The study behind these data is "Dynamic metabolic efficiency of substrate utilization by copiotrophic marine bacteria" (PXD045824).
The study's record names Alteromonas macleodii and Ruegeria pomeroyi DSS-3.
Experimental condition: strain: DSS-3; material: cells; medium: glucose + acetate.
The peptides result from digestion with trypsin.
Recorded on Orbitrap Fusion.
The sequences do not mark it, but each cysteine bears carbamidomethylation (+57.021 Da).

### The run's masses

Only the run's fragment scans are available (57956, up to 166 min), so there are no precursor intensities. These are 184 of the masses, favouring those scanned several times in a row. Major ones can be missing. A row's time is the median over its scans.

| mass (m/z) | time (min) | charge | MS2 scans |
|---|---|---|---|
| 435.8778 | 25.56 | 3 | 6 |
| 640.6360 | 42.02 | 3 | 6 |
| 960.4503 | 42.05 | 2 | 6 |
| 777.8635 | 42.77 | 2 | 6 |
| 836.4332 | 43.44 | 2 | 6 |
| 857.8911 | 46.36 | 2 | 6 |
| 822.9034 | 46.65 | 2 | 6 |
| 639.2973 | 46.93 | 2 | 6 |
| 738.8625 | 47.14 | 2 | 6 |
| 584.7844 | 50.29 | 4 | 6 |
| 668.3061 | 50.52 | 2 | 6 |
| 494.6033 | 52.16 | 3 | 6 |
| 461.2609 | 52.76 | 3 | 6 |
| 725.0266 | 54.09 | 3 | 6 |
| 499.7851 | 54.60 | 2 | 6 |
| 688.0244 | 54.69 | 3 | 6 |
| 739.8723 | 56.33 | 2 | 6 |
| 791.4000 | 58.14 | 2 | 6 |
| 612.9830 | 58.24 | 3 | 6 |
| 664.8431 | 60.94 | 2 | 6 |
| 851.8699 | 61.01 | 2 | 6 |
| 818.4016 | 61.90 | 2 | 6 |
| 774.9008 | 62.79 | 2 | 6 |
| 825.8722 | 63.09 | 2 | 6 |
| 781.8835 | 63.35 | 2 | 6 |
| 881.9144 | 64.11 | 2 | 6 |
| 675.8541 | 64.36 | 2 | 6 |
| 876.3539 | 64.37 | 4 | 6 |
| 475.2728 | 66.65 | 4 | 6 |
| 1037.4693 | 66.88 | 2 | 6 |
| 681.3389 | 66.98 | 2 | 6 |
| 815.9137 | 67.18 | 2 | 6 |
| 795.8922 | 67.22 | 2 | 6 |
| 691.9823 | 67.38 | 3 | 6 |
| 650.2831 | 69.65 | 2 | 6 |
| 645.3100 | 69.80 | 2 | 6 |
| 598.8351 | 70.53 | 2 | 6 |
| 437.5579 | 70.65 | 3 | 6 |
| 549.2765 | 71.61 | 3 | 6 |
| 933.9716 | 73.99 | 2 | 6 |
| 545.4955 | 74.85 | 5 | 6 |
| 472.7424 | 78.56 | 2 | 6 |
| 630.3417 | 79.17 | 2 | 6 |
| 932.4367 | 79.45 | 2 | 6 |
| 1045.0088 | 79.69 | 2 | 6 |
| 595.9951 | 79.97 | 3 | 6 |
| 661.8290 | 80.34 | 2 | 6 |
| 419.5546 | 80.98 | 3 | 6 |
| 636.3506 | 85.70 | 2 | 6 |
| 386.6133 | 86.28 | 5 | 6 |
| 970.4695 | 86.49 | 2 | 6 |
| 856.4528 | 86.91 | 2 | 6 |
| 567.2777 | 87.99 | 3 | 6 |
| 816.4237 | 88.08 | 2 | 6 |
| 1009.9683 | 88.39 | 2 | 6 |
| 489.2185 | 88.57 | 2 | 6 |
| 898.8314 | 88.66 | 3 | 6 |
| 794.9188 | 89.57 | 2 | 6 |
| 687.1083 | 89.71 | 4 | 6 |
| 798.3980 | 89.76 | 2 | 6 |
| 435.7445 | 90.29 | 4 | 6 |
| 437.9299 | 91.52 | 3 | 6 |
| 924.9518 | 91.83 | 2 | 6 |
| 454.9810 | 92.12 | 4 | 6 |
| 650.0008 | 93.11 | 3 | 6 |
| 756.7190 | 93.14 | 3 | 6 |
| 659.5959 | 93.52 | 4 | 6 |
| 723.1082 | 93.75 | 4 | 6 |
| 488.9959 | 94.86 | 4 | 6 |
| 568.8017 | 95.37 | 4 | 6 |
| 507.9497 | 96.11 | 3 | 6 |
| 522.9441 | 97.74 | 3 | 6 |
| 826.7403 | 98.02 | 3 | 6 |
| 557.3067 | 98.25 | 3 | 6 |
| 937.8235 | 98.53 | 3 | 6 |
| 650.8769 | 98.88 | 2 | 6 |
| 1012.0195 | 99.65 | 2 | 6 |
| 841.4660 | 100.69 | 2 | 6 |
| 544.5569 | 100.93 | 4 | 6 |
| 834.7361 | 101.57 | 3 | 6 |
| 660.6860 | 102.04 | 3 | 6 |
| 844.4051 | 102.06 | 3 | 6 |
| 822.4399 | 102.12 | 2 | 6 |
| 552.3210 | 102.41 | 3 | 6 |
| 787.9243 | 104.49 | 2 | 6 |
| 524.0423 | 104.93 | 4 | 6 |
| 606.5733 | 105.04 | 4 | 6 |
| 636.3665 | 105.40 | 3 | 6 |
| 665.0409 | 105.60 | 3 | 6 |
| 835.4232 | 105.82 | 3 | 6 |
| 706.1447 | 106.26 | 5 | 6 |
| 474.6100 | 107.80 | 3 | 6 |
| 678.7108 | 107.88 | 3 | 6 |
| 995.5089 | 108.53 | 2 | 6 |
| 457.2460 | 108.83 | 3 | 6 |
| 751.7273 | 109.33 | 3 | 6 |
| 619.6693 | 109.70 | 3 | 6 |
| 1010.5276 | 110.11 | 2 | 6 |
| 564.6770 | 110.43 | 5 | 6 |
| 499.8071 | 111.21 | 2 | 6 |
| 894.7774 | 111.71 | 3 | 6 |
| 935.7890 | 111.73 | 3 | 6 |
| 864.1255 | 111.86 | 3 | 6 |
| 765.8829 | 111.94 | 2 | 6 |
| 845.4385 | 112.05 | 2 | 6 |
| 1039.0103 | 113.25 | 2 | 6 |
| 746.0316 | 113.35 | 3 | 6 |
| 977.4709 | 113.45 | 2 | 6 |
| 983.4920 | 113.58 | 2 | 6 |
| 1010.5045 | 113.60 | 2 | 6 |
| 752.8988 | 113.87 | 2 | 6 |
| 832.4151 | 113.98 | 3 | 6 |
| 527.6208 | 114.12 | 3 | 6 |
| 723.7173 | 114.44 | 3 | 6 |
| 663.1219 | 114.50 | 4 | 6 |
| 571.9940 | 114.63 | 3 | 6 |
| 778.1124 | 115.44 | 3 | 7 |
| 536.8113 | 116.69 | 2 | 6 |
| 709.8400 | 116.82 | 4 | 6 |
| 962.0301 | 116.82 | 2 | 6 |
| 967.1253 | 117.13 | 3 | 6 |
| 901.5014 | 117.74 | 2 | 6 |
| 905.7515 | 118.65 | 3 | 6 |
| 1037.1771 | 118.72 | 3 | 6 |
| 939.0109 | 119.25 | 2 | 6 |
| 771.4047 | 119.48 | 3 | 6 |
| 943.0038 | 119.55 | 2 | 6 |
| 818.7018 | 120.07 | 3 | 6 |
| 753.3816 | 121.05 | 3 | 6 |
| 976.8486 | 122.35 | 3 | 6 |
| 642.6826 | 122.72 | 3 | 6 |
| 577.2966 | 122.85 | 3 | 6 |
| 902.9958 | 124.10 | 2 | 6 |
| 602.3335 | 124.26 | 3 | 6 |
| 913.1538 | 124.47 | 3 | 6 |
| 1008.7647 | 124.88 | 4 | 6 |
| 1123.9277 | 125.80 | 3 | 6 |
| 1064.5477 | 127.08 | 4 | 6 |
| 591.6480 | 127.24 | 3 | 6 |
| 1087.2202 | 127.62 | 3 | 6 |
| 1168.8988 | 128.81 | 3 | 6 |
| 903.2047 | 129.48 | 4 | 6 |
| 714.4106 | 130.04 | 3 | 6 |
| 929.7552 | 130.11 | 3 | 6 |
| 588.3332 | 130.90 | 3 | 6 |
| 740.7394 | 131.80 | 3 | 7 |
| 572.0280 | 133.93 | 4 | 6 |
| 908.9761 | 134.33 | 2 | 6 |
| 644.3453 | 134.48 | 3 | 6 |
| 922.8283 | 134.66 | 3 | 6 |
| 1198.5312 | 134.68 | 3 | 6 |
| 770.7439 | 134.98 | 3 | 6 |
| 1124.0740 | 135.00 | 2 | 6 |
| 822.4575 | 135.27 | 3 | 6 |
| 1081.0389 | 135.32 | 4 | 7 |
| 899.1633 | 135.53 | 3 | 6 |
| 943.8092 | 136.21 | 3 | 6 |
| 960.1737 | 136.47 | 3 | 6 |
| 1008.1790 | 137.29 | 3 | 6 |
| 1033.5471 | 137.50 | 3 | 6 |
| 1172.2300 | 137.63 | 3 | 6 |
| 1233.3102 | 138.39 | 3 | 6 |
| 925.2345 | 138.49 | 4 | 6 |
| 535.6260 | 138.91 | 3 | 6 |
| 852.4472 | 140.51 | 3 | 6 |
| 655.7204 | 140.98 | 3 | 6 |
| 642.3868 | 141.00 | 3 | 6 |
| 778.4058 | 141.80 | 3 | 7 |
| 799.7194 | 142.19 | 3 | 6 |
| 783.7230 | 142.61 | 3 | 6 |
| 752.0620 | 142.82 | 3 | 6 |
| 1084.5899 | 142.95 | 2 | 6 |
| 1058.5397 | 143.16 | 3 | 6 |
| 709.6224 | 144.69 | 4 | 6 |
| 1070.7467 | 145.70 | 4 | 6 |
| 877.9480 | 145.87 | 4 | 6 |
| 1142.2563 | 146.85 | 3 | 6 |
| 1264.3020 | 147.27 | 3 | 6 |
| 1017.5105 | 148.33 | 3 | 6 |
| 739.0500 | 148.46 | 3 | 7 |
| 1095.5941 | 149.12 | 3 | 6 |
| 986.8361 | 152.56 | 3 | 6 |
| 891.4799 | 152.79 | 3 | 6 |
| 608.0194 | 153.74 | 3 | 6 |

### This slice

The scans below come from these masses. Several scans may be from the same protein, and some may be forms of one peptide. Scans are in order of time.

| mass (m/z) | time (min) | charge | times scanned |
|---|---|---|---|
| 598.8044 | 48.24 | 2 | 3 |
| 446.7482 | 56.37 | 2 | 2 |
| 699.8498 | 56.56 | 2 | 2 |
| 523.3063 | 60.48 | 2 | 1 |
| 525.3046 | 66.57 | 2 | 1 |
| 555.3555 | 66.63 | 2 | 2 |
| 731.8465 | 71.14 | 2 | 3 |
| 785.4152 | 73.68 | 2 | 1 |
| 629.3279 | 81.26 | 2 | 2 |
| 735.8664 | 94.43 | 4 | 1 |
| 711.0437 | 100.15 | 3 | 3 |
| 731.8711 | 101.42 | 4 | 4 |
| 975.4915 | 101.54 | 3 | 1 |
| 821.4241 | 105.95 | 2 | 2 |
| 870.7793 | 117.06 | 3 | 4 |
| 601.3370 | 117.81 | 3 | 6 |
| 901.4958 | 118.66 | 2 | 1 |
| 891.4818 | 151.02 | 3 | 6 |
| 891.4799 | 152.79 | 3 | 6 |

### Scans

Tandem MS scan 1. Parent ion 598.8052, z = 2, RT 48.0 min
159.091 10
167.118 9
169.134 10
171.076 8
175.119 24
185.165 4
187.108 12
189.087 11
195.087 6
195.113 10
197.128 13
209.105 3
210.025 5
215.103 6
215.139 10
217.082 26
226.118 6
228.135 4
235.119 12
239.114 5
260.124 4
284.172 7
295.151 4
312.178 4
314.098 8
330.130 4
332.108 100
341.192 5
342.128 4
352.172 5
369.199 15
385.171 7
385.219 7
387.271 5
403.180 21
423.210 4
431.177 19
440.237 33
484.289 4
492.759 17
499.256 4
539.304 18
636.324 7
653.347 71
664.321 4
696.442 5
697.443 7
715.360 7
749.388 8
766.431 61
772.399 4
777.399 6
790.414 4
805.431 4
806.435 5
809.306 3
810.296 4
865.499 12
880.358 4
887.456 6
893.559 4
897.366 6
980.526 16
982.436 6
Possible sequences:
1) TDDVINVAGHR [secure]
Explained peaks:
m/z 175.119: y1
m/z 187.108: internal-DV-CO
m/z 189.087: a2
m/z 195.087: internal-GH
m/z 215.103: internal-DV
m/z 217.082: b2
m/z 228.135: internal-IN
m/z 295.151: y2-NH3
m/z 312.178: y2
m/z 314.098: b3-H2O
m/z 330.130: internal-DDV
m/z 332.108: b3
m/z 352.172: y3-NH3
m/z 369.199: y3
m/z 403.180: a4
m/z 423.210: y4-NH3
m/z 431.177: b4
m/z 440.237: y4
m/z 539.304: y5
m/z 636.324: y6-NH3
m/z 653.347: y6
m/z 766.431: y7
m/z 865.499: y8
m/z 980.526: y9

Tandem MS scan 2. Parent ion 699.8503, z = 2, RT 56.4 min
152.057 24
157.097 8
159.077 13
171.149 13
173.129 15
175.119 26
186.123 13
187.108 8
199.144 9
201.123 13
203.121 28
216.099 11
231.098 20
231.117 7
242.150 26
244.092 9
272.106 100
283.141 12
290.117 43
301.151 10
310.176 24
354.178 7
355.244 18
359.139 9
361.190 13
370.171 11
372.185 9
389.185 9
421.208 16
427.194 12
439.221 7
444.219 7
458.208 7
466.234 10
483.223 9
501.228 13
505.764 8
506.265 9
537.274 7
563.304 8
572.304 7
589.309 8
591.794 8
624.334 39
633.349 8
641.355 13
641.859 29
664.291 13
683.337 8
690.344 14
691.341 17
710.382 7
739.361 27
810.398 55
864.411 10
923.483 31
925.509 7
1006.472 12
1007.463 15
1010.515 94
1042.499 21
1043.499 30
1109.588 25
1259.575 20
Possible sequences:
1) GTMVSIADGKEYK [secure]
Explained peaks:
m/z 159.077: b2
m/z 173.129: internal-SI-CO
m/z 186.123: internal-GK
m/z 187.108: internal-VS
m/z 201.123: internal-SI
m/z 203.121: internal-MV-CO
m/z 231.117: internal-MV
m/z 244.092: internal-ADG
m/z 272.106: b3-H2O
m/z 290.117: b3
m/z 301.151: internal-DGK
m/z 310.176: y2
m/z 361.190: a4
m/z 372.185: internal-ADGK
m/z 389.185: b4
m/z 421.208: y3-H2O
m/z 439.221: y3
m/z 458.208: b5-H2O
m/z 505.764: y9(2+)
m/z 506.265: y9(2+) iso1
m/z 624.334: y5
m/z 691.341: prec-NH3(2+)
m/z 739.361: y6
m/z 810.398: y7
m/z 923.483: y8
m/z 1010.515: y9
m/z 1109.588: y10

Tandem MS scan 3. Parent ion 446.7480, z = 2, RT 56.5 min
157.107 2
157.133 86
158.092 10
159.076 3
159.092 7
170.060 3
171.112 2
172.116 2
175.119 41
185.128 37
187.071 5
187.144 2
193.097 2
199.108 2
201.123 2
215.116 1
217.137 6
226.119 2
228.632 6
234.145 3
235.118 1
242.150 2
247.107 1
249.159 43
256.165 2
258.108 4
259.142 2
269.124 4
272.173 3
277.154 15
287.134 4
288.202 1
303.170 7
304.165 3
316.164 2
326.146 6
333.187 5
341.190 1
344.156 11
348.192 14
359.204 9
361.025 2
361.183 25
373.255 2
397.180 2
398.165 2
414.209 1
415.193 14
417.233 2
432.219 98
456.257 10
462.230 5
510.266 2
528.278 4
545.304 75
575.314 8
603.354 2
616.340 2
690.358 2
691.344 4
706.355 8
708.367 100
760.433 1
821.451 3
Possible sequences:
1) ALYLAGER [secure]
Explained peaks:
m/z 157.107: y1-H2O
m/z 157.133: a2
m/z 158.092: y1-NH3
m/z 159.076: internal-GE-CO
m/z 175.119: y1
m/z 185.128: b2
m/z 187.071: internal-GE
m/z 242.150: internal-LAG
m/z 249.159: internal-LY-CO
m/z 258.108: internal-AGE
m/z 277.154: internal-LY
m/z 287.134: y2-NH3
m/z 304.165: y2
m/z 344.156: y3-NH3
m/z 348.192: b3
m/z 361.183: y3
m/z 414.209: y4-H2O
m/z 415.193: y4-NH3
m/z 432.219: y4
m/z 528.278: y5-NH3
m/z 545.304: y5
m/z 690.358: y6-H2O
m/z 691.344: y6-NH3
m/z 708.367: y6
m/z 821.451: y7
Further peaks fit a co-eluting peptide: ALMLEGTR/2 at m/z 445.74, with y3 333.187, y4 462.230, y5 575.314, y6 706.355

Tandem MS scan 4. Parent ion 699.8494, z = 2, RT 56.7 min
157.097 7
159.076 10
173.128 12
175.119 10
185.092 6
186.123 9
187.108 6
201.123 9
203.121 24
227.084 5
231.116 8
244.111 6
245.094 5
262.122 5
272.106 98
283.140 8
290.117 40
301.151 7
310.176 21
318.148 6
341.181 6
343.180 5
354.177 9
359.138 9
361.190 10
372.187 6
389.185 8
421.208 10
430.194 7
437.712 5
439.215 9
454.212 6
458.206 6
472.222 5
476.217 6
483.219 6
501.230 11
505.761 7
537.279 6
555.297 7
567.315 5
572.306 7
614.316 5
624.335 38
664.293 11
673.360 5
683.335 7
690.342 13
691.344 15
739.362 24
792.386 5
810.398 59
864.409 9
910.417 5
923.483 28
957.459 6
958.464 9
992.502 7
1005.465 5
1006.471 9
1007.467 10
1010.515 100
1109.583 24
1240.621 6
Same precursor as scan 2 and at about the same time. Recurring here: scan 2's y3, y5, y6, y7, y8, y9, y9(2+) and y10.
Possible sequences:
1) GTMVSIADGKEYK [secure]
Explained peaks:
m/z 159.076: b2
m/z 173.128: internal-SI-CO
m/z 186.123: internal-GK
m/z 187.108: internal-VS
m/z 201.123: internal-SI
m/z 203.121: internal-MV-CO
m/z 231.116: internal-MV
m/z 262.122: a3
m/z 272.106: b3-H2O
m/z 290.117: b3
m/z 301.151: internal-DGK
m/z 310.176: y2
m/z 318.148: internal-MVS
m/z 361.190: a4
m/z 372.187: internal-ADGK
m/z 389.185: b4
m/z 421.208: y3-H2O
m/z 430.194: internal-DGKE
m/z 439.215: y3
m/z 458.206: b5-H2O
m/z 476.217: b5
m/z 505.761: y9(2+)
m/z 555.297: y10(2+)
m/z 567.315: y4
m/z 624.335: y5
m/z 739.362: y6
m/z 792.386: y7-H2O
m/z 810.398: y7
m/z 923.483: y8
m/z 992.502: y9-H2O
m/z 1010.515: y9
m/z 1109.583: y10
m/z 1240.621: y11

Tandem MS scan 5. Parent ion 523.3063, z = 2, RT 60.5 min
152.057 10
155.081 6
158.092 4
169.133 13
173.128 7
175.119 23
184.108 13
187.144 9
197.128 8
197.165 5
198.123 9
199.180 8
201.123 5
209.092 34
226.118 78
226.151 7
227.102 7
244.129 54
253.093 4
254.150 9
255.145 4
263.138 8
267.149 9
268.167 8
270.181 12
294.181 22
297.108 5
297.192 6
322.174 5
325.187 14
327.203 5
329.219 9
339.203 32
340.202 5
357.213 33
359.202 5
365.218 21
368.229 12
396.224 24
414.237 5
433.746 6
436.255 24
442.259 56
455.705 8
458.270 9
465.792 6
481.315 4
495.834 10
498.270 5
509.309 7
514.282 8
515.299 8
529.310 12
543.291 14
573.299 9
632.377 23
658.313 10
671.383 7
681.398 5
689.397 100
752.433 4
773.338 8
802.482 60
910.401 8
Possible sequences:
1) DKIGPVAAFK [secure]
Explained peaks:
m/z 155.081: internal-GP
m/z 169.133: internal-PV-CO
m/z 197.128: internal-PV
m/z 226.118: b2-H2O
m/z 227.102: b2-NH3
m/z 244.129: b2
m/z 254.150: internal-GPV
m/z 268.167: y5(2+)
m/z 294.181: y2
m/z 325.187: internal-GPVA
m/z 329.219: a3
m/z 339.203: b3-H2O
m/z 357.213: b3
m/z 365.218: y3
m/z 396.224: b4-H2O
m/z 414.237: b4
m/z 436.255: y4
m/z 465.792: y9(2+)
m/z 632.377: y6
m/z 681.398: b7
m/z 689.397: y7
m/z 752.433: b8
m/z 802.482: y8

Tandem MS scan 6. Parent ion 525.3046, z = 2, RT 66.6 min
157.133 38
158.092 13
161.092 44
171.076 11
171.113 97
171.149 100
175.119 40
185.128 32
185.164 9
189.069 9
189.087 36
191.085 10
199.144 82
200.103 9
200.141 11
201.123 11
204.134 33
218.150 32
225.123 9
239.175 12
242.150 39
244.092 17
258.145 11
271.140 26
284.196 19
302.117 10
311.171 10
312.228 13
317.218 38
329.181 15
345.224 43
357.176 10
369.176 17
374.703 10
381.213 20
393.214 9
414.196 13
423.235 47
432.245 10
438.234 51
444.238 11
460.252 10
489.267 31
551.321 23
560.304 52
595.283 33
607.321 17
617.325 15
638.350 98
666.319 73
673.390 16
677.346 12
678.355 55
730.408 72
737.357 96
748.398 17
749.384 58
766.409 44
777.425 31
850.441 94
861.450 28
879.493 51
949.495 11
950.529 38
Possible sequences:
1) VALQSLGYAK [secure]
Explained peaks:
m/z 171.113: b2
m/z 200.141: y2-H2O
m/z 201.123: y2-NH3
m/z 218.150: y2
m/z 258.145: internal-SLG
m/z 284.196: b3
m/z 311.171: internal-LQS-H2O
m/z 329.181: internal-LQS
m/z 374.703: y7-H2O(2+)
m/z 381.213: y3
m/z 438.234: y4
m/z 551.321: y5
m/z 638.350: y6
m/z 748.398: y7-H2O
m/z 749.384: y7-NH3
m/z 766.409: y7
m/z 879.493: y8
m/z 950.529: y9
Further peaks fit a co-eluting peptide: TSMGLAGDLGK/2 at m/z 525.27, with b2 189.087, y2 204.134, y3 317.218, y4 432.245, y5 489.267, y6 560.304, y7 673.390, y8 730.408, y9 861.450

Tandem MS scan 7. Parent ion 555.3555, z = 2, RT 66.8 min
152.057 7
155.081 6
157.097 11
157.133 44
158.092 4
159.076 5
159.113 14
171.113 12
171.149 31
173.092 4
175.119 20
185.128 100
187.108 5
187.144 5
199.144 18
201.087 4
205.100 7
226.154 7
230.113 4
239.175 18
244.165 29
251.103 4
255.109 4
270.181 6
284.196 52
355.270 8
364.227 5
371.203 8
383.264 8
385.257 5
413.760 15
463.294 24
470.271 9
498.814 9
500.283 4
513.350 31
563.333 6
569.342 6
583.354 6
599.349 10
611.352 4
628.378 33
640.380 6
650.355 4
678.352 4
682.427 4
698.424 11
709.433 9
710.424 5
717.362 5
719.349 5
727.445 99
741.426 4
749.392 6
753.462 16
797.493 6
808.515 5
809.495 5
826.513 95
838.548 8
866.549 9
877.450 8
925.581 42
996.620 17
Possible sequences:
1) LAVVVDRLPK [secure]
Explained peaks:
m/z 157.133: a2
m/z 171.113: internal-AV
m/z 171.149: internal-VV-CO
m/z 185.128: b2
m/z 199.144: internal-VV
m/z 226.154: y2-H2O
m/z 244.165: y2
m/z 270.181: internal-AVV
m/z 284.196: b3
m/z 355.270: a4
m/z 364.227: y6(2+)
m/z 371.203: internal-VDR
m/z 383.264: b4
m/z 413.760: y7(2+)
m/z 463.294: y8(2+)
m/z 470.271: internal-VVDR
m/z 498.814: y9(2+)
m/z 513.350: y4
m/z 611.352: y5-NH3
m/z 628.378: y5
m/z 709.433: y6-H2O
m/z 710.424: y6-NH3
m/z 727.445: y6
m/z 753.462: b7
m/z 809.495: y7-NH3
m/z 826.513: y7
m/z 838.548: a8
m/z 866.549: b8
m/z 925.581: y8
m/z 996.620: y9
Further peaks fit a co-eluting peptide: TMQADAAVFR/2 at m/z 555.27, with y1 175.119, y5 563.333, y6 678.352, y7 749.392, y8 877.450

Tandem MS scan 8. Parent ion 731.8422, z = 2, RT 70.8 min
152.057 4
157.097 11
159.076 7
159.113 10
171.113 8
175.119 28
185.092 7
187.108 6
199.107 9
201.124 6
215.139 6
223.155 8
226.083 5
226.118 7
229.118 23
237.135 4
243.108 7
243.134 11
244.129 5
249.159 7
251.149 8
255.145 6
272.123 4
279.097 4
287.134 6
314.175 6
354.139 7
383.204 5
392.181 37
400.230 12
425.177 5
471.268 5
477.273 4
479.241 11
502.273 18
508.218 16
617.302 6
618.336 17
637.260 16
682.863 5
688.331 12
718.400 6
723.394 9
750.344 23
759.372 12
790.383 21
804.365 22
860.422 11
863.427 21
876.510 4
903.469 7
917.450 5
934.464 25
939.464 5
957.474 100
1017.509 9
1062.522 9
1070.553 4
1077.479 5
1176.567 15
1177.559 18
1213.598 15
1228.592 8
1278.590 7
Possible sequences:
1) SPTCNLGDFAPQR [secure]
Explained peaks:
m/z 157.097: a2
m/z 175.119: y1
m/z 185.092: b2
m/z 383.204: y3-NH3
m/z 400.230: y3
m/z 471.268: y4
m/z 618.336: y5
m/z 688.331: y12(2+)
m/z 790.383: y7
m/z 903.469: y8
m/z 1017.509: y9
m/z 1278.590: y11
Further peaks fit a co-eluting peptide: SAQNQALLESMDR/2 at m/z 731.85, with b2 159.076, b3 287.134, y4 508.218, y5 637.260, y6 750.344, y7 863.427, y8 934.464, y9 1062.522, y10 1176.567

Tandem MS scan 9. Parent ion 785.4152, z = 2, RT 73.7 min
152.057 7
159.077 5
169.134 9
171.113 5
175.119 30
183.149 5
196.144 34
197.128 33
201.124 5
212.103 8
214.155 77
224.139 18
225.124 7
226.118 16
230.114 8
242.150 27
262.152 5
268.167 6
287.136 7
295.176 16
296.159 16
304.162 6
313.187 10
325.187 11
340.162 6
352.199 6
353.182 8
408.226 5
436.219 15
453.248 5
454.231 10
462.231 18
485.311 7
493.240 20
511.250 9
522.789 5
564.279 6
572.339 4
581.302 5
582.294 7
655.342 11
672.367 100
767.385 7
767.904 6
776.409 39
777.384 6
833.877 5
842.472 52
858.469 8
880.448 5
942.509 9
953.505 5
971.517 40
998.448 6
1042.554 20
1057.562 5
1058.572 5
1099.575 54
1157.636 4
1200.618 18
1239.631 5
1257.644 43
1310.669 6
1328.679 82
Possible sequences:
1) QIAGTGAEGLPLGTER [secure]
Explained peaks:
m/z 159.077: internal-GT
m/z 171.113: internal-GL
m/z 175.119: y1
m/z 212.103: internal-AGT-H2O
m/z 214.155: a2
m/z 224.139: b2-H2O
m/z 225.124: b2-NH3
m/z 230.114: internal-AGT
m/z 242.150: b2
m/z 268.167: internal-GLP
m/z 287.136: y2-NH3
m/z 295.176: b3-H2O
m/z 296.159: b3-NH3
m/z 304.162: y2
m/z 313.187: b3
m/z 352.199: b4-H2O
m/z 353.182: b4-NH3
m/z 453.248: b5-H2O
m/z 454.231: b5-NH3
m/z 462.231: y4
m/z 511.250: b6-NH3
m/z 581.302: b7-H2O
m/z 655.342: y6-NH3
m/z 672.367: y6
m/z 776.409: prec-H2O(2+)
m/z 842.472: y8
m/z 880.448: b10-H2O
m/z 953.505: y9-H2O
m/z 971.517: y9
m/z 1042.554: y10
m/z 1099.575: y11
m/z 1200.618: y12
m/z 1239.631: y13-H2O
m/z 1257.644: y13
m/z 1310.669: y14-H2O
m/z 1328.679: y14

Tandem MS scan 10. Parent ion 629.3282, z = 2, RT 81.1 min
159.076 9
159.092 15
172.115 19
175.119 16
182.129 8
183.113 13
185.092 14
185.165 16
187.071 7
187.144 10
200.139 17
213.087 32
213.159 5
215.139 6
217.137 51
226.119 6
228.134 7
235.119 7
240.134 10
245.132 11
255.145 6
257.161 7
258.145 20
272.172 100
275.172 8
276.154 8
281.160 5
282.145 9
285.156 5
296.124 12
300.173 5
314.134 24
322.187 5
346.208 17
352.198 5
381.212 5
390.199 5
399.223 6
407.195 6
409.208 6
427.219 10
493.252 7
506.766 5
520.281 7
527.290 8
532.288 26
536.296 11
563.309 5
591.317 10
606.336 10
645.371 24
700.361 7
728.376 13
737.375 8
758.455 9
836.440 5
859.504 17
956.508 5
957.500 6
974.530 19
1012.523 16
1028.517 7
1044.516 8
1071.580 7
Possible sequences:
1) ADPDTIIWAQK [secure]
Explained peaks:
m/z 159.076: a2
m/z 159.092: imm. W
m/z 187.071: b2
m/z 257.161: y2-H2O
m/z 258.145: y2-NH3
m/z 275.172: y2
m/z 296.124: internal-PDT-H2O
m/z 314.134: internal-PDT
m/z 346.208: y3
m/z 427.219: internal-PDTI
m/z 527.290: y9-H2O(2+)
m/z 532.288: y4
m/z 536.296: y9(2+)
m/z 645.371: y5
m/z 758.455: y6
m/z 859.504: y7
m/z 957.500: y8-NH3
m/z 974.530: y8
m/z 1071.580: y9

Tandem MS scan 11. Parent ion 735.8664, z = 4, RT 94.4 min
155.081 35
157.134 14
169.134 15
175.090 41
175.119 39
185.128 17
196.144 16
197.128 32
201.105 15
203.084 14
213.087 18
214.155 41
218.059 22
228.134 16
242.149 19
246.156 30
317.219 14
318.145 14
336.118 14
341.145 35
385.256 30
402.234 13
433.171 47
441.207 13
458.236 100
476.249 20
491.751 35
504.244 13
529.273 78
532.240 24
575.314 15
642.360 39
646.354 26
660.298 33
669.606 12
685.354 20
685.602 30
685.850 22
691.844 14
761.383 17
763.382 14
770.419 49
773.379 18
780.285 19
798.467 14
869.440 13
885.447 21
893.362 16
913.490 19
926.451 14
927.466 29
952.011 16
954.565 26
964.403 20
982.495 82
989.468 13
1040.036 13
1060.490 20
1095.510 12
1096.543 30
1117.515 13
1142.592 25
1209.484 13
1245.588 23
Possible sequences:
1) AMPGYDVQILDEGGHQM[Oxidation]KPGELGAIAVK [uncertain]
Explained peaks:
m/z 175.090: a2
m/z 203.084: b2
m/z 317.219: y3
m/z 685.354: y26(4+)
m/z 685.602: y26(4+) iso1
m/z 685.850: y26(4+) iso2
m/z 869.440: y17(2+)
m/z 954.565: y10
m/z 1040.036: y20(2+)

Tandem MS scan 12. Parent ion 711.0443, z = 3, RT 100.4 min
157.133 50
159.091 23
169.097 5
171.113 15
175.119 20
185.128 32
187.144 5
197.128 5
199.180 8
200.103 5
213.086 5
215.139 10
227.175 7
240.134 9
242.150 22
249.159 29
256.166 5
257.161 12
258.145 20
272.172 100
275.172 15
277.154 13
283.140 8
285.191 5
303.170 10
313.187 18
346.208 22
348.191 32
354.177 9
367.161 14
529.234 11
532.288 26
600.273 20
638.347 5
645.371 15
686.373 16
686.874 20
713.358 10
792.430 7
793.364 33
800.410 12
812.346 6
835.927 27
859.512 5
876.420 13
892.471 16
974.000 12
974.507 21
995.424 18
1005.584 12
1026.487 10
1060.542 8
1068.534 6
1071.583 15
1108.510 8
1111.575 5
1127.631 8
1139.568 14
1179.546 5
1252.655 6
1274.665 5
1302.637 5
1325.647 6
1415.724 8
Relative to scan 10, this peptide measures about 873.47 Da heavier. Recurring here: that scan's y2, y3, y4, y5 and y9. Moved by the same mass: scan 10's b2 to 1060.542 (b10 here).
Possible sequences:
1) ALYLAGERADPDTIIWAQK [secure]
Explained peaks:
m/z 157.133: a2
m/z 159.091: imm. W
m/z 185.128: b2
m/z 257.161: y2-H2O
m/z 258.145: y2-NH3
m/z 275.172: y2
m/z 346.208: y3
m/z 348.191: b3
m/z 532.288: y4
m/z 645.371: y5
m/z 835.927: y15(2+)
m/z 892.471: y16(2+)
m/z 974.000: y17(2+)
m/z 974.507: y17(2+) iso1
m/z 1060.542: b10
m/z 1071.583: y9
Further peaks fit a co-eluting peptide: AGIAISDPFCVDR/2 at m/z 710.85, with y1 175.119, b3 242.150, b4 313.187, y6 793.364, y8 995.424, y9 1108.510, y10 1179.546

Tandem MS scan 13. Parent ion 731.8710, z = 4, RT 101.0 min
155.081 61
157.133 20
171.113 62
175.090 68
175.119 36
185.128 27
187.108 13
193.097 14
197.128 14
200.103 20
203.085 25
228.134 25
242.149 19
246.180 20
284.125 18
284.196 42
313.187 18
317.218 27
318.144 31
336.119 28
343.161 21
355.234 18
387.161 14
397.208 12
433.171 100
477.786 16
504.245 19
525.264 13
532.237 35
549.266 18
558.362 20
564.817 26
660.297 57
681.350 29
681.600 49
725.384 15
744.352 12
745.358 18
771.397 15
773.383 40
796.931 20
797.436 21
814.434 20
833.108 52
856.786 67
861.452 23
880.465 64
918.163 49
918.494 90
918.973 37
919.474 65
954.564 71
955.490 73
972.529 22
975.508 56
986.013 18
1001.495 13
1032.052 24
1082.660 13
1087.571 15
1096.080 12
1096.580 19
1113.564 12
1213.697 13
Possible sequences:
1) AMPGYDVQILDEGGHQMKPGELGAIAVK [secure]
Explained peaks:
m/z 175.090: a2
m/z 203.085: b2
m/z 242.149: internal-LGA
m/z 246.180: y2
m/z 284.125: internal-PGE
m/z 284.196: internal-IAV
m/z 313.187: internal-GAIA
m/z 317.218: y3
m/z 318.144: internal-PGY
m/z 336.119: internal-GYD
m/z 343.161: internal-DVQ
m/z 355.234: internal-QIL
m/z 397.208: internal-PGEL
m/z 433.171: internal-PGYD
m/z 477.786: y10(2+)
m/z 525.264: internal-PGELGA
m/z 532.237: internal-PGYDV
m/z 558.362: y6
m/z 660.297: internal-PGYDVQ
m/z 681.350: y26(4+)
m/z 681.600: y26(4+) iso1
m/z 796.931: y16(2+)
m/z 797.436: y16(2+) iso1
m/z 861.452: y17(2+)
m/z 918.973: y18(2+)
m/z 919.474: y18(2+) iso1
m/z 954.564: y10
m/z 975.508: y19(2+)
m/z 1032.052: y20(2+)
m/z 1082.660: y11
m/z 1087.571: y21-NH3(2+)
m/z 1096.080: y21(2+)
m/z 1096.580: y21(2+) iso1
m/z 1213.697: y12

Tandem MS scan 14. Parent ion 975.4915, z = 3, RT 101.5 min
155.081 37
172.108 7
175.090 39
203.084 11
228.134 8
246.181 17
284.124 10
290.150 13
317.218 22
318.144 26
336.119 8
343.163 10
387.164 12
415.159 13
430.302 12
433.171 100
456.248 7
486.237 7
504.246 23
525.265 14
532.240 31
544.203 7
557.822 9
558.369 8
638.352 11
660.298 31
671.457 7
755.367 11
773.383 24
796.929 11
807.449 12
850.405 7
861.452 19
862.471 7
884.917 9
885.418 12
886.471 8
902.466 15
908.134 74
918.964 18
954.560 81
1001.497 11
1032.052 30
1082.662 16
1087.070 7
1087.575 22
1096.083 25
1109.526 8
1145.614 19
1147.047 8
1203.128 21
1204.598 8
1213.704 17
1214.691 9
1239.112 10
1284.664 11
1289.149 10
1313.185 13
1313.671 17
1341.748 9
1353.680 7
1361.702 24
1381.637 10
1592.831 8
The same neutral mass as scan 13, in a different charge state. Recurring here: that scan's y10, y11, y12, y16(2+), y17(2+), y18(2+), y20(2+) and y21(2+).
Possible sequences:
1) AMPGYDVQILDEGGHQMKPGELGAIAVK [secure]
Explained peaks:
m/z 155.081: internal-PG
m/z 175.090: a2
m/z 203.084: b2
m/z 228.134: internal-VQ
m/z 246.181: y2
m/z 284.124: internal-PGE
m/z 317.218: y3
m/z 318.144: internal-PGY
m/z 336.119: internal-GYD
m/z 343.163: internal-DVQ
m/z 430.302: y4
m/z 433.171: internal-PGYD
m/z 456.248: internal-DVQI
m/z 525.265: internal-PGELGA
m/z 532.240: internal-PGYDV
m/z 558.369: y6
m/z 660.298: internal-PGYDVQ
m/z 796.929: y16(2+)
m/z 861.452: y17(2+)
m/z 908.134: y26(3+)
m/z 918.964: y18(2+)
m/z 954.560: y10
m/z 1032.052: y20(2+)
m/z 1082.662: y11
m/z 1087.070: y21-H2O(2+)
m/z 1087.575: y21-NH3(2+)
m/z 1096.083: y21(2+)
m/z 1145.614: y22(2+)
m/z 1203.128: y23(2+)
m/z 1213.704: y12
m/z 1284.664: y24(2+)
m/z 1313.185: y25(2+)
m/z 1341.748: y13
m/z 1361.702: y26(2+)
m/z 1592.831: y16

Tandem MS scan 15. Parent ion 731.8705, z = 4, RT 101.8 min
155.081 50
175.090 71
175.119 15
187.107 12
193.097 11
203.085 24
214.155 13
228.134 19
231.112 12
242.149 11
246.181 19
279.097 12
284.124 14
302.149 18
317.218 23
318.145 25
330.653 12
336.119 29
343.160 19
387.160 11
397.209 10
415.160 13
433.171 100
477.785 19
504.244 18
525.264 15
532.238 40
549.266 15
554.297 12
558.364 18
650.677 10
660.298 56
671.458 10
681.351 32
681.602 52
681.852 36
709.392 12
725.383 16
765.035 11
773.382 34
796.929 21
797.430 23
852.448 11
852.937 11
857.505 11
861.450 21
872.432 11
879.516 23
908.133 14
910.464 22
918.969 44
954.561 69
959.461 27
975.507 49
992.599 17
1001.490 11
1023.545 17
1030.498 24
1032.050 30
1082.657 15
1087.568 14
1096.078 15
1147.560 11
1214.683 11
The same neutral mass as scan 14, in a different charge state and at about the same time. Shared peaks include that scan's y10, y11, y16(2+), y17(2+), y18(2+), y20(2+), y21(2+) and y26(3+).
Possible sequences:
1) AMPGYDVQILDEGGHQMKPGELGAIAVK [probable]
Explained peaks:
m/z 175.090: a2
m/z 203.085: b2
m/z 242.149: internal-LGA
m/z 246.181: y2
m/z 284.124: internal-PGE
m/z 317.218: y3
m/z 318.145: internal-PGY
m/z 336.119: internal-GYD
m/z 343.160: internal-DVQ
m/z 397.209: internal-PGEL
m/z 433.171: internal-PGYD
m/z 477.785: y10(2+)
m/z 525.264: internal-PGELGA
m/z 532.238: internal-PGYDV
m/z 558.364: y6
m/z 650.677: y19(3+)
m/z 660.298: internal-PGYDVQ
m/z 681.351: y26(4+)
m/z 681.602: y26(4+) iso1
m/z 681.852: y26(4+) iso2
m/z 796.929: y16(2+)
m/z 797.430: y16(2+) iso1
m/z 852.448: y17-H2O(2+)
m/z 852.937: y17-NH3(2+)
m/z 857.505: y9
m/z 861.450: y17(2+)
m/z 908.133: y26(3+)
m/z 918.969: y18(2+)
m/z 954.561: y10
m/z 975.507: y19(2+)
m/z 1023.545: y20-NH3(2+)
m/z 1032.050: y20(2+)
m/z 1082.657: y11
m/z 1087.568: y21-NH3(2+)
m/z 1096.078: y21(2+)

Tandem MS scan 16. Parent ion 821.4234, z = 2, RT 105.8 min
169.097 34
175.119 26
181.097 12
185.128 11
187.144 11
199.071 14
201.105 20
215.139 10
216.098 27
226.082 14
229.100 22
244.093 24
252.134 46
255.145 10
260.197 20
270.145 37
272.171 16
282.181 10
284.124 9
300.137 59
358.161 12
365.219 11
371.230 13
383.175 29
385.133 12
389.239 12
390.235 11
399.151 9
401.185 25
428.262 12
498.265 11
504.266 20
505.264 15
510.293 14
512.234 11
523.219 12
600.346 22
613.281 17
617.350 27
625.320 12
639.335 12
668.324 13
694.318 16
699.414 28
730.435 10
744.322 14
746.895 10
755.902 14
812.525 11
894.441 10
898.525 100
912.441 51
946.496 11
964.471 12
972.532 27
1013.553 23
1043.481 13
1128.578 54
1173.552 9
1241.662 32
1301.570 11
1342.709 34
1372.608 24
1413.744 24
Possible sequences:
1) MPATIDDPAILDEIK [secure]
Explained peaks:
m/z 169.097: internal-PA
m/z 185.128: internal-AI
m/z 187.144: internal-TI-CO
m/z 201.105: a2
m/z 215.139: internal-TI
m/z 229.100: b2
m/z 252.134: internal-PAT-H2O
m/z 260.197: y2
m/z 270.145: internal-PAT
m/z 282.181: internal-PAI
m/z 284.124: internal-DPA
m/z 300.137: b3
m/z 358.161: internal-LDE
m/z 371.230: y3-H2O
m/z 383.175: b4-H2O
m/z 389.239: y3
m/z 399.151: internal-DDPA
m/z 401.185: b4
m/z 504.266: y4
m/z 510.293: internal-PAILD
m/z 613.281: internal-PATIDD
m/z 617.350: y5
m/z 639.335: internal-PAILDE
m/z 730.435: y6
m/z 744.322: b7
m/z 746.895: y14-H2O(2+)
m/z 755.902: y14(2+)
m/z 898.525: y8
m/z 1013.553: y9
m/z 1128.578: y10
m/z 1241.662: y11
m/z 1342.709: y12
m/z 1413.744: y13

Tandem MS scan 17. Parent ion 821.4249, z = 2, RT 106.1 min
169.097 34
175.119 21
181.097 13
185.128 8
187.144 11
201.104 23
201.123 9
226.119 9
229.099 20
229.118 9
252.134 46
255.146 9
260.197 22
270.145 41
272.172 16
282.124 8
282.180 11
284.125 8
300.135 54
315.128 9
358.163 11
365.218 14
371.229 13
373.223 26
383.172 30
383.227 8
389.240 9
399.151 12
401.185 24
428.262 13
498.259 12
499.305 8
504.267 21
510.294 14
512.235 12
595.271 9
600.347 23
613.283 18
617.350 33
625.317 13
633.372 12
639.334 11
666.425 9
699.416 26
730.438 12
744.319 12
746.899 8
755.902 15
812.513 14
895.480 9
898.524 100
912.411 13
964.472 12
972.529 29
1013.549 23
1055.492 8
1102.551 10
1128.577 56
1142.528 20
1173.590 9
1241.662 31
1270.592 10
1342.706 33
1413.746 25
Same precursor as scan 16 and at about the same time. Shared peaks include that scan's y6, y8, y9, y10, y11, y12, y13 and y14(2+).
Possible sequences:
1) MPATIDDPAILDEIK [secure]
Explained peaks:
m/z 169.097: internal-PA
m/z 185.128: internal-AI
m/z 201.104: a2
m/z 201.123: internal-ID-CO
m/z 229.099: b2
m/z 229.118: internal-ID
m/z 252.134: internal-PAT-H2O
m/z 260.197: y2
m/z 270.145: internal-PAT
m/z 282.124: b3-H2O
m/z 282.180: internal-PAI
m/z 284.125: internal-DPA
m/z 300.135: b3
m/z 358.163: internal-LDE
m/z 371.229: y3-H2O
m/z 383.172: b4-H2O
m/z 383.227: internal-PATI
m/z 389.240: y3
m/z 399.151: internal-DDPA
m/z 401.185: b4
m/z 498.259: internal-PATID
m/z 504.267: y4
m/z 510.294: internal-PAILD
m/z 613.283: internal-PATIDD
m/z 617.350: y5
m/z 639.334: internal-PAILDE
m/z 730.438: y6
m/z 744.319: b7
m/z 746.899: y14-H2O(2+)
m/z 755.902: y14(2+)
m/z 898.524: y8
m/z 912.411: b9
m/z 1013.549: y9
m/z 1128.577: y10
m/z 1241.662: y11
m/z 1342.706: y12
m/z 1413.746: y13
Further peaks fit a co-eluting peptide: ADLAQSCFDFLPTR/2 at m/z 820.89, with y1 175.119, y5 633.372, y8 1055.492, y9 1142.528, y10 1270.592

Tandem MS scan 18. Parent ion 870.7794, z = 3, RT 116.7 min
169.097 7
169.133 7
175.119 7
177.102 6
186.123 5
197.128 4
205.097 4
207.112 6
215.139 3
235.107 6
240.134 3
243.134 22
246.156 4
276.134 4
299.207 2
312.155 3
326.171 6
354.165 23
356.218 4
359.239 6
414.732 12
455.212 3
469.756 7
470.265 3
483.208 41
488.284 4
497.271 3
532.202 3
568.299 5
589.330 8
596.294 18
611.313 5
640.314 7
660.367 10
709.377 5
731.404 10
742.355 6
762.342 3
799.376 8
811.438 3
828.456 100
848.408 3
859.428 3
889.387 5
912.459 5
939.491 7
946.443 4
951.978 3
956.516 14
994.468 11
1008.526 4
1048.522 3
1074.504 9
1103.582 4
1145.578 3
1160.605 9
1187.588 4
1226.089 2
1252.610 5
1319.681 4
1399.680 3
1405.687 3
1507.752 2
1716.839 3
Possible sequences: no peptide assigned

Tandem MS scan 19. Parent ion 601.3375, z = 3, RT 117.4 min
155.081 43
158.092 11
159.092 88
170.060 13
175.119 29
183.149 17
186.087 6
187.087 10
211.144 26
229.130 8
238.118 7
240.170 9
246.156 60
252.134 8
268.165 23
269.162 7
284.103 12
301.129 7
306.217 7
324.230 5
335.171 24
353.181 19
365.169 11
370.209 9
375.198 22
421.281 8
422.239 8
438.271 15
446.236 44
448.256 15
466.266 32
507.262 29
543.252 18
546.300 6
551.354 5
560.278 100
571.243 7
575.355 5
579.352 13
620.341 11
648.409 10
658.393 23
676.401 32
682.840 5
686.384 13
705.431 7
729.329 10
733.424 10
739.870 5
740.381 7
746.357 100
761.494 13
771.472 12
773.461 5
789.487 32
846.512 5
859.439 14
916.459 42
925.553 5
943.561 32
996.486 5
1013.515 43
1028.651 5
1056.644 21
Possible sequences:
1) LPLPPGTLPGLWNAEAR [secure]
Explained peaks:
m/z 155.081: internal-PG
m/z 158.092: y1-NH3
m/z 159.092: imm. W
m/z 175.119: y1
m/z 183.149: a2
m/z 186.087: internal-NA
m/z 211.144: b2
m/z 229.130: y2-NH3
m/z 246.156: y2
m/z 252.134: internal-PPG
m/z 268.165: internal-LPG
m/z 301.129: internal-WN
m/z 306.217: b3-H2O
m/z 324.230: b3
m/z 353.181: internal-PPGT
m/z 365.169: y6-NH3(2+)
m/z 375.198: y3
m/z 421.281: b4
m/z 446.236: y4
m/z 466.266: internal-PPGTL
m/z 507.262: y9(2+)
m/z 543.252: y5-NH3
m/z 560.278: y5
m/z 575.355: b6
m/z 648.409: a7
m/z 658.393: b7-H2O
m/z 676.401: b7
m/z 729.329: y6-NH3
m/z 746.357: y6
m/z 761.494: a8
m/z 771.472: b8-H2O
m/z 789.487: b8
m/z 859.439: y7
m/z 916.459: y8
m/z 925.553: b10-H2O
m/z 943.561: b10
m/z 996.486: y9-NH3
m/z 1013.515: y9
m/z 1028.651: a11
m/z 1056.644: b11

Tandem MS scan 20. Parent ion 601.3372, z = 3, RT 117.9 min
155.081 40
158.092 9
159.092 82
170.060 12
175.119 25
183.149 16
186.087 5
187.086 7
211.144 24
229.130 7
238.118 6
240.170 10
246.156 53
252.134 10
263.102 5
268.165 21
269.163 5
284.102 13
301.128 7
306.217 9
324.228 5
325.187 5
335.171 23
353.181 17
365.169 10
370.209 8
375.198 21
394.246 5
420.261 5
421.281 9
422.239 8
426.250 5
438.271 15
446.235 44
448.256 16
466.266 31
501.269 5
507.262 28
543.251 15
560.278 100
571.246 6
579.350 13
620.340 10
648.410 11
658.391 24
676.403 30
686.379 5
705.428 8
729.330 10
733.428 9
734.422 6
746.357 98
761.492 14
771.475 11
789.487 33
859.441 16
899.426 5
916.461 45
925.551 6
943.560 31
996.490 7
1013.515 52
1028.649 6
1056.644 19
The same precursor as scan 19. The peaks in common include that scan's y3, y4, y5, y6, y7, y8, y9 and y9(2+).
Possible sequences:
1) LPLPPGTLPGLWNAEAR [secure]
Explained peaks:
m/z 155.081: internal-PG
m/z 158.092: y1-NH3
m/z 159.092: imm. W
m/z 175.119: y1
m/z 183.149: a2
m/z 186.087: internal-NA
m/z 211.144: b2
m/z 229.130: y2-NH3
m/z 246.156: y2
m/z 252.134: internal-PPG
m/z 268.165: internal-LPG
m/z 301.128: internal-WN
m/z 306.217: b3-H2O
m/z 324.228: b3
m/z 353.181: internal-PPGT
m/z 365.169: y6-NH3(2+)
m/z 375.198: y3
m/z 421.281: b4
m/z 446.235: y4
m/z 466.266: internal-PPGTL
m/z 507.262: y9(2+)
m/z 543.251: y5-NH3
m/z 560.278: y5
m/z 648.410: a7
m/z 658.391: b7-H2O
m/z 676.403: b7
m/z 729.330: y6-NH3
m/z 746.357: y6
m/z 761.492: a8
m/z 771.475: b8-H2O
m/z 789.487: b8
m/z 859.441: y7
m/z 916.461: y8
m/z 925.551: b10-H2O
m/z 943.560: b10
m/z 996.490: y9-NH3
m/z 1013.515: y9
m/z 1028.649: a11
m/z 1056.644: b11

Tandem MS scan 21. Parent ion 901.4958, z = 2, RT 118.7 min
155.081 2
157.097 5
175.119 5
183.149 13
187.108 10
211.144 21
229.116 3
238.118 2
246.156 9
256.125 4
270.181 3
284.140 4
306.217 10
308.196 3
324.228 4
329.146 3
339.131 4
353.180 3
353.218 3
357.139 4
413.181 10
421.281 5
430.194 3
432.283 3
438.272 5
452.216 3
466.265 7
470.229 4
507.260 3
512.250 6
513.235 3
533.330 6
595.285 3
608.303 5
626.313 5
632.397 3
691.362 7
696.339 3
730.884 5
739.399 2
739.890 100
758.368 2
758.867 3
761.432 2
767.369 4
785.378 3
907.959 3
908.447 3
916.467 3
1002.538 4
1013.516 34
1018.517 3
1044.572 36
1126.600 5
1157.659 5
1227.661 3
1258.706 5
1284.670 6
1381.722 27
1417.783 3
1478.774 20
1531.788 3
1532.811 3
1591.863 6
The same neutral mass as scan 20, in a different charge state. The peaks in common include scan 20's b2, b3, b4, y1, y2, y8, y9 and y9(2+).
Possible sequences:
1) LPLPPGTLPGLWNAEAR [probable]
Explained peaks:
m/z 155.081: internal-PG
m/z 175.119: y1
m/z 183.149: a2
m/z 211.144: b2
m/z 246.156: y2
m/z 306.217: b3-H2O
m/z 308.196: internal-PLP
m/z 324.228: b3
m/z 353.180: internal-PPGT
m/z 421.281: b4
m/z 466.265: internal-PPGTL
m/z 507.260: y9(2+)
m/z 691.362: y13(2+)
m/z 730.884: y14-H2O(2+)
m/z 739.890: y14(2+)
m/z 916.467: y8
m/z 1013.516: y9
m/z 1126.600: y10
m/z 1284.670: y12
m/z 1381.722: y13
m/z 1478.774: y14
m/z 1591.863: y15
Further peaks fit a co-eluting peptide: GVIDGTTIPWEVTTALK/2 at m/z 900.99, with b2 157.097, b3 270.181, y4 432.283, y5 533.330, y6 632.397, y9 1044.572, y10 1157.659, y11 1258.706

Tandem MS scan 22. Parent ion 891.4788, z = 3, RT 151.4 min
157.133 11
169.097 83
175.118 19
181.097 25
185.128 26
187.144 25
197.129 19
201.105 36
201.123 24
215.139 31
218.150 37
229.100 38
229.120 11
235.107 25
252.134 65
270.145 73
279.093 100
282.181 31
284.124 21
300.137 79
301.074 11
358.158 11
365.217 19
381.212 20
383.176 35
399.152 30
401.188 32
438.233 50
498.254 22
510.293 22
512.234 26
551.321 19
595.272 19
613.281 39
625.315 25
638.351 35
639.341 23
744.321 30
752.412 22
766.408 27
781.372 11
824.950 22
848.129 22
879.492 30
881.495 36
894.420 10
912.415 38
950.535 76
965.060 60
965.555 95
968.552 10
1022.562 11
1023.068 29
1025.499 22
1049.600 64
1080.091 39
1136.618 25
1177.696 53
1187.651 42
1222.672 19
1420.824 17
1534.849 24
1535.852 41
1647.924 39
Relative to scan 17, the neutral mass is about 1030.58 Da heavier. The peaks in common include that scan's b2, b3, b4, b7 and b9. Shifted by that mass: that scan's y4 to 1534.849 (y14 here), y5 to 1647.924 (y15 here).
Possible sequences:
1) MPATIDDPAILDEIKVALQSLGYAK [secure]
Explained peaks:
m/z 157.133: internal-AI-CO
m/z 169.097: internal-PA
m/z 185.128: internal-AI
m/z 187.144: internal-TI-CO
m/z 197.129: internal-TI-H2O
m/z 201.105: a2
m/z 201.123: y2-NH3
m/z 215.139: internal-TI
m/z 218.150: y2
m/z 229.100: b2
m/z 229.120: internal-ID
m/z 235.107: internal-YA
m/z 252.134: internal-PAT-H2O
m/z 270.145: internal-PAT
m/z 282.181: internal-PAI
m/z 284.124: internal-DPA
m/z 300.137: b3
m/z 358.158: internal-LDE
m/z 381.212: y3
m/z 383.176: b4-H2O
m/z 399.152: internal-DDPA
m/z 401.188: b4
m/z 438.233: y4
m/z 498.254: internal-PATID
m/z 510.293: internal-PAILD
m/z 551.321: y5
m/z 613.281: internal-PATIDD
m/z 638.351: y6
m/z 744.321: b7
m/z 766.408: y7
m/z 879.492: y8
m/z 894.420: b9-H2O
m/z 912.415: b9
m/z 950.535: y9
m/z 965.060: y18(2+)
m/z 965.555: y18(2+) iso1
m/z 1022.562: y19(2+)
m/z 1025.499: b10
m/z 1049.600: y10
m/z 1080.091: y20(2+)
m/z 1136.618: y21(2+)
m/z 1177.696: y11
m/z 1222.672: y23(2+)
m/z 1534.849: y14
m/z 1535.852: y14 iso1
m/z 1647.924: y15

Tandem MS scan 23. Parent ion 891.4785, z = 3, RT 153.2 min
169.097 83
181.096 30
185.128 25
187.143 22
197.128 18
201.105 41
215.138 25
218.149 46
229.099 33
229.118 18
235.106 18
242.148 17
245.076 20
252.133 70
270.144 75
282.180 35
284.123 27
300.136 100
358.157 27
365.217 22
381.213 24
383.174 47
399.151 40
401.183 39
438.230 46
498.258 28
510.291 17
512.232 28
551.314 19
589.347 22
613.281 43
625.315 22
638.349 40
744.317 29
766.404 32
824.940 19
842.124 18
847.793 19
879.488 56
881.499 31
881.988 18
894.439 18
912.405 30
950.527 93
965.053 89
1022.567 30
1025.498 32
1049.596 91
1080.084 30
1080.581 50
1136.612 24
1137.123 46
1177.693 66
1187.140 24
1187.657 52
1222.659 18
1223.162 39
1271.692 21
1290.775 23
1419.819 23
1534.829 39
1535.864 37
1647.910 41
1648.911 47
The same precursor as scan 22, but 2 min later. The peaks in common include that scan's y11, y14, y15, y18(2+), y19(2+), y20(2+), y21(2+) and y23(2+).
Possible sequences:
1) MPATIDDPAILDEIKVALQSLGYAK [secure]
Explained peaks:
m/z 169.097: internal-PA
m/z 185.128: internal-AI
m/z 187.143: internal-TI-CO
m/z 197.128: internal-TI-H2O
m/z 201.105: a2
m/z 215.138: internal-TI
m/z 218.149: y2
m/z 229.099: b2
m/z 229.118: internal-ID
m/z 235.106: internal-YA
m/z 242.148: internal-LQ
m/z 245.076: internal-DE
m/z 252.133: internal-PAT-H2O
m/z 270.144: internal-PAT
m/z 282.180: internal-PAI
m/z 284.123: internal-DPA
m/z 300.136: b3
m/z 358.157: internal-LDE
m/z 381.213: y3
m/z 383.174: b4-H2O
m/z 399.151: internal-DDPA
m/z 401.183: b4
m/z 438.230: y4
m/z 510.291: internal-PAILD
m/z 551.314: y5
m/z 589.347: y11(2+)
m/z 613.281: internal-PATIDD
m/z 638.349: y6
m/z 744.317: b7
m/z 766.404: y7
m/z 847.793: y24(3+)
m/z 879.488: y8
m/z 912.405: b9
m/z 950.527: y9
m/z 965.053: y18(2+)
m/z 1022.567: y19(2+)
m/z 1025.498: b10
m/z 1049.596: y10
m/z 1080.084: y20(2+)
m/z 1080.581: y20(2+) iso1
m/z 1136.612: y21(2+)
m/z 1137.123: y21(2+) iso1
m/z 1177.693: y11
m/z 1187.140: y22(2+)
m/z 1222.659: y23(2+)
m/z 1223.162: y23(2+) iso1
m/z 1290.775: y12
m/z 1419.819: y13
m/z 1534.829: y14
m/z 1647.910: y15
m/z 1648.911: y15 iso1

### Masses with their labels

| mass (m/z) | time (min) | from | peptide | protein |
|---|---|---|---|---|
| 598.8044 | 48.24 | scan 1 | TDDVINVAGHR | prpE |
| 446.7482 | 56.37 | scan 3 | ALYLAGER | prpE |
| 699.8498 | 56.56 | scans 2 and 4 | GTMVSIADGKEYK | prpE |
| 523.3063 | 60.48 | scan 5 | DKIGPVAAFK | prpE |
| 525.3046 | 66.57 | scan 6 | VALQSLGYAK | prpE |
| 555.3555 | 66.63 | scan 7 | LAVVVDRLPK | prpE |
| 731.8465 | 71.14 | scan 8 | SPTCNLGDFAPQR | FAD dependent oxidoreductase domain-containing protein (Q5LW01) |
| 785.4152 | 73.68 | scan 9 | QIAGTGAEGLPLGTER | FAD dependent oxidoreductase domain-containing protein (Q5LW01) |
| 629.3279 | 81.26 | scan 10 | ADPDTIIWAQK | prpE |
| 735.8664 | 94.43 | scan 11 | AMPGYDVQILDEGGHQM[Oxidation]KPGELGAIAVK (uncertain) | prpE, if the peptide is right |
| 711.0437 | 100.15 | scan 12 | ALYLAGERADPDTIIWAQK | prpE |
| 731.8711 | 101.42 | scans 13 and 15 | AMPGYDVQILDEGGHQMKPGELGAIAVK | prpE |
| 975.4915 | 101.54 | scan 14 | AMPGYDVQILDEGGHQMKPGELGAIAVK | prpE |
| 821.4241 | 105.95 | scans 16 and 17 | MPATIDDPAILDEIK | prpE |
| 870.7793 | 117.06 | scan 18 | unknown | - |
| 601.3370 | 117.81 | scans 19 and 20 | LPLPPGTLPGLWNAEAR | prpE |
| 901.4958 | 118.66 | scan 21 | LPLPPGTLPGLWNAEAR | prpE |
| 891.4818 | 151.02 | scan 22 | MPATIDDPAILDEIKVALQSLGYAK | prpE |
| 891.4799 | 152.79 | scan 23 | MPATIDDPAILDEIKVALQSLGYAK | prpE |

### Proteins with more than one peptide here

- Scans 1, 2, 3, 4, 5, 6, 7, 10, 12, 13, 14, 15, 16, 17, 19, 20, 21, 22 and 23: 12 peptides of Propionate--CoA ligase (prpE, Q5LPB4). These scans cover residues 360-378, 417-461, 494-504, 564-583 and 592-629 of its 629 residues. Scan 11 may belong here too.
- Scans 8 and 9: 2 peptides of FAD dependent oxidoreductase domain-containing protein (SPO0543, Q5LW01). These scans cover residues 262-277 and 403-415 of its 417 residues.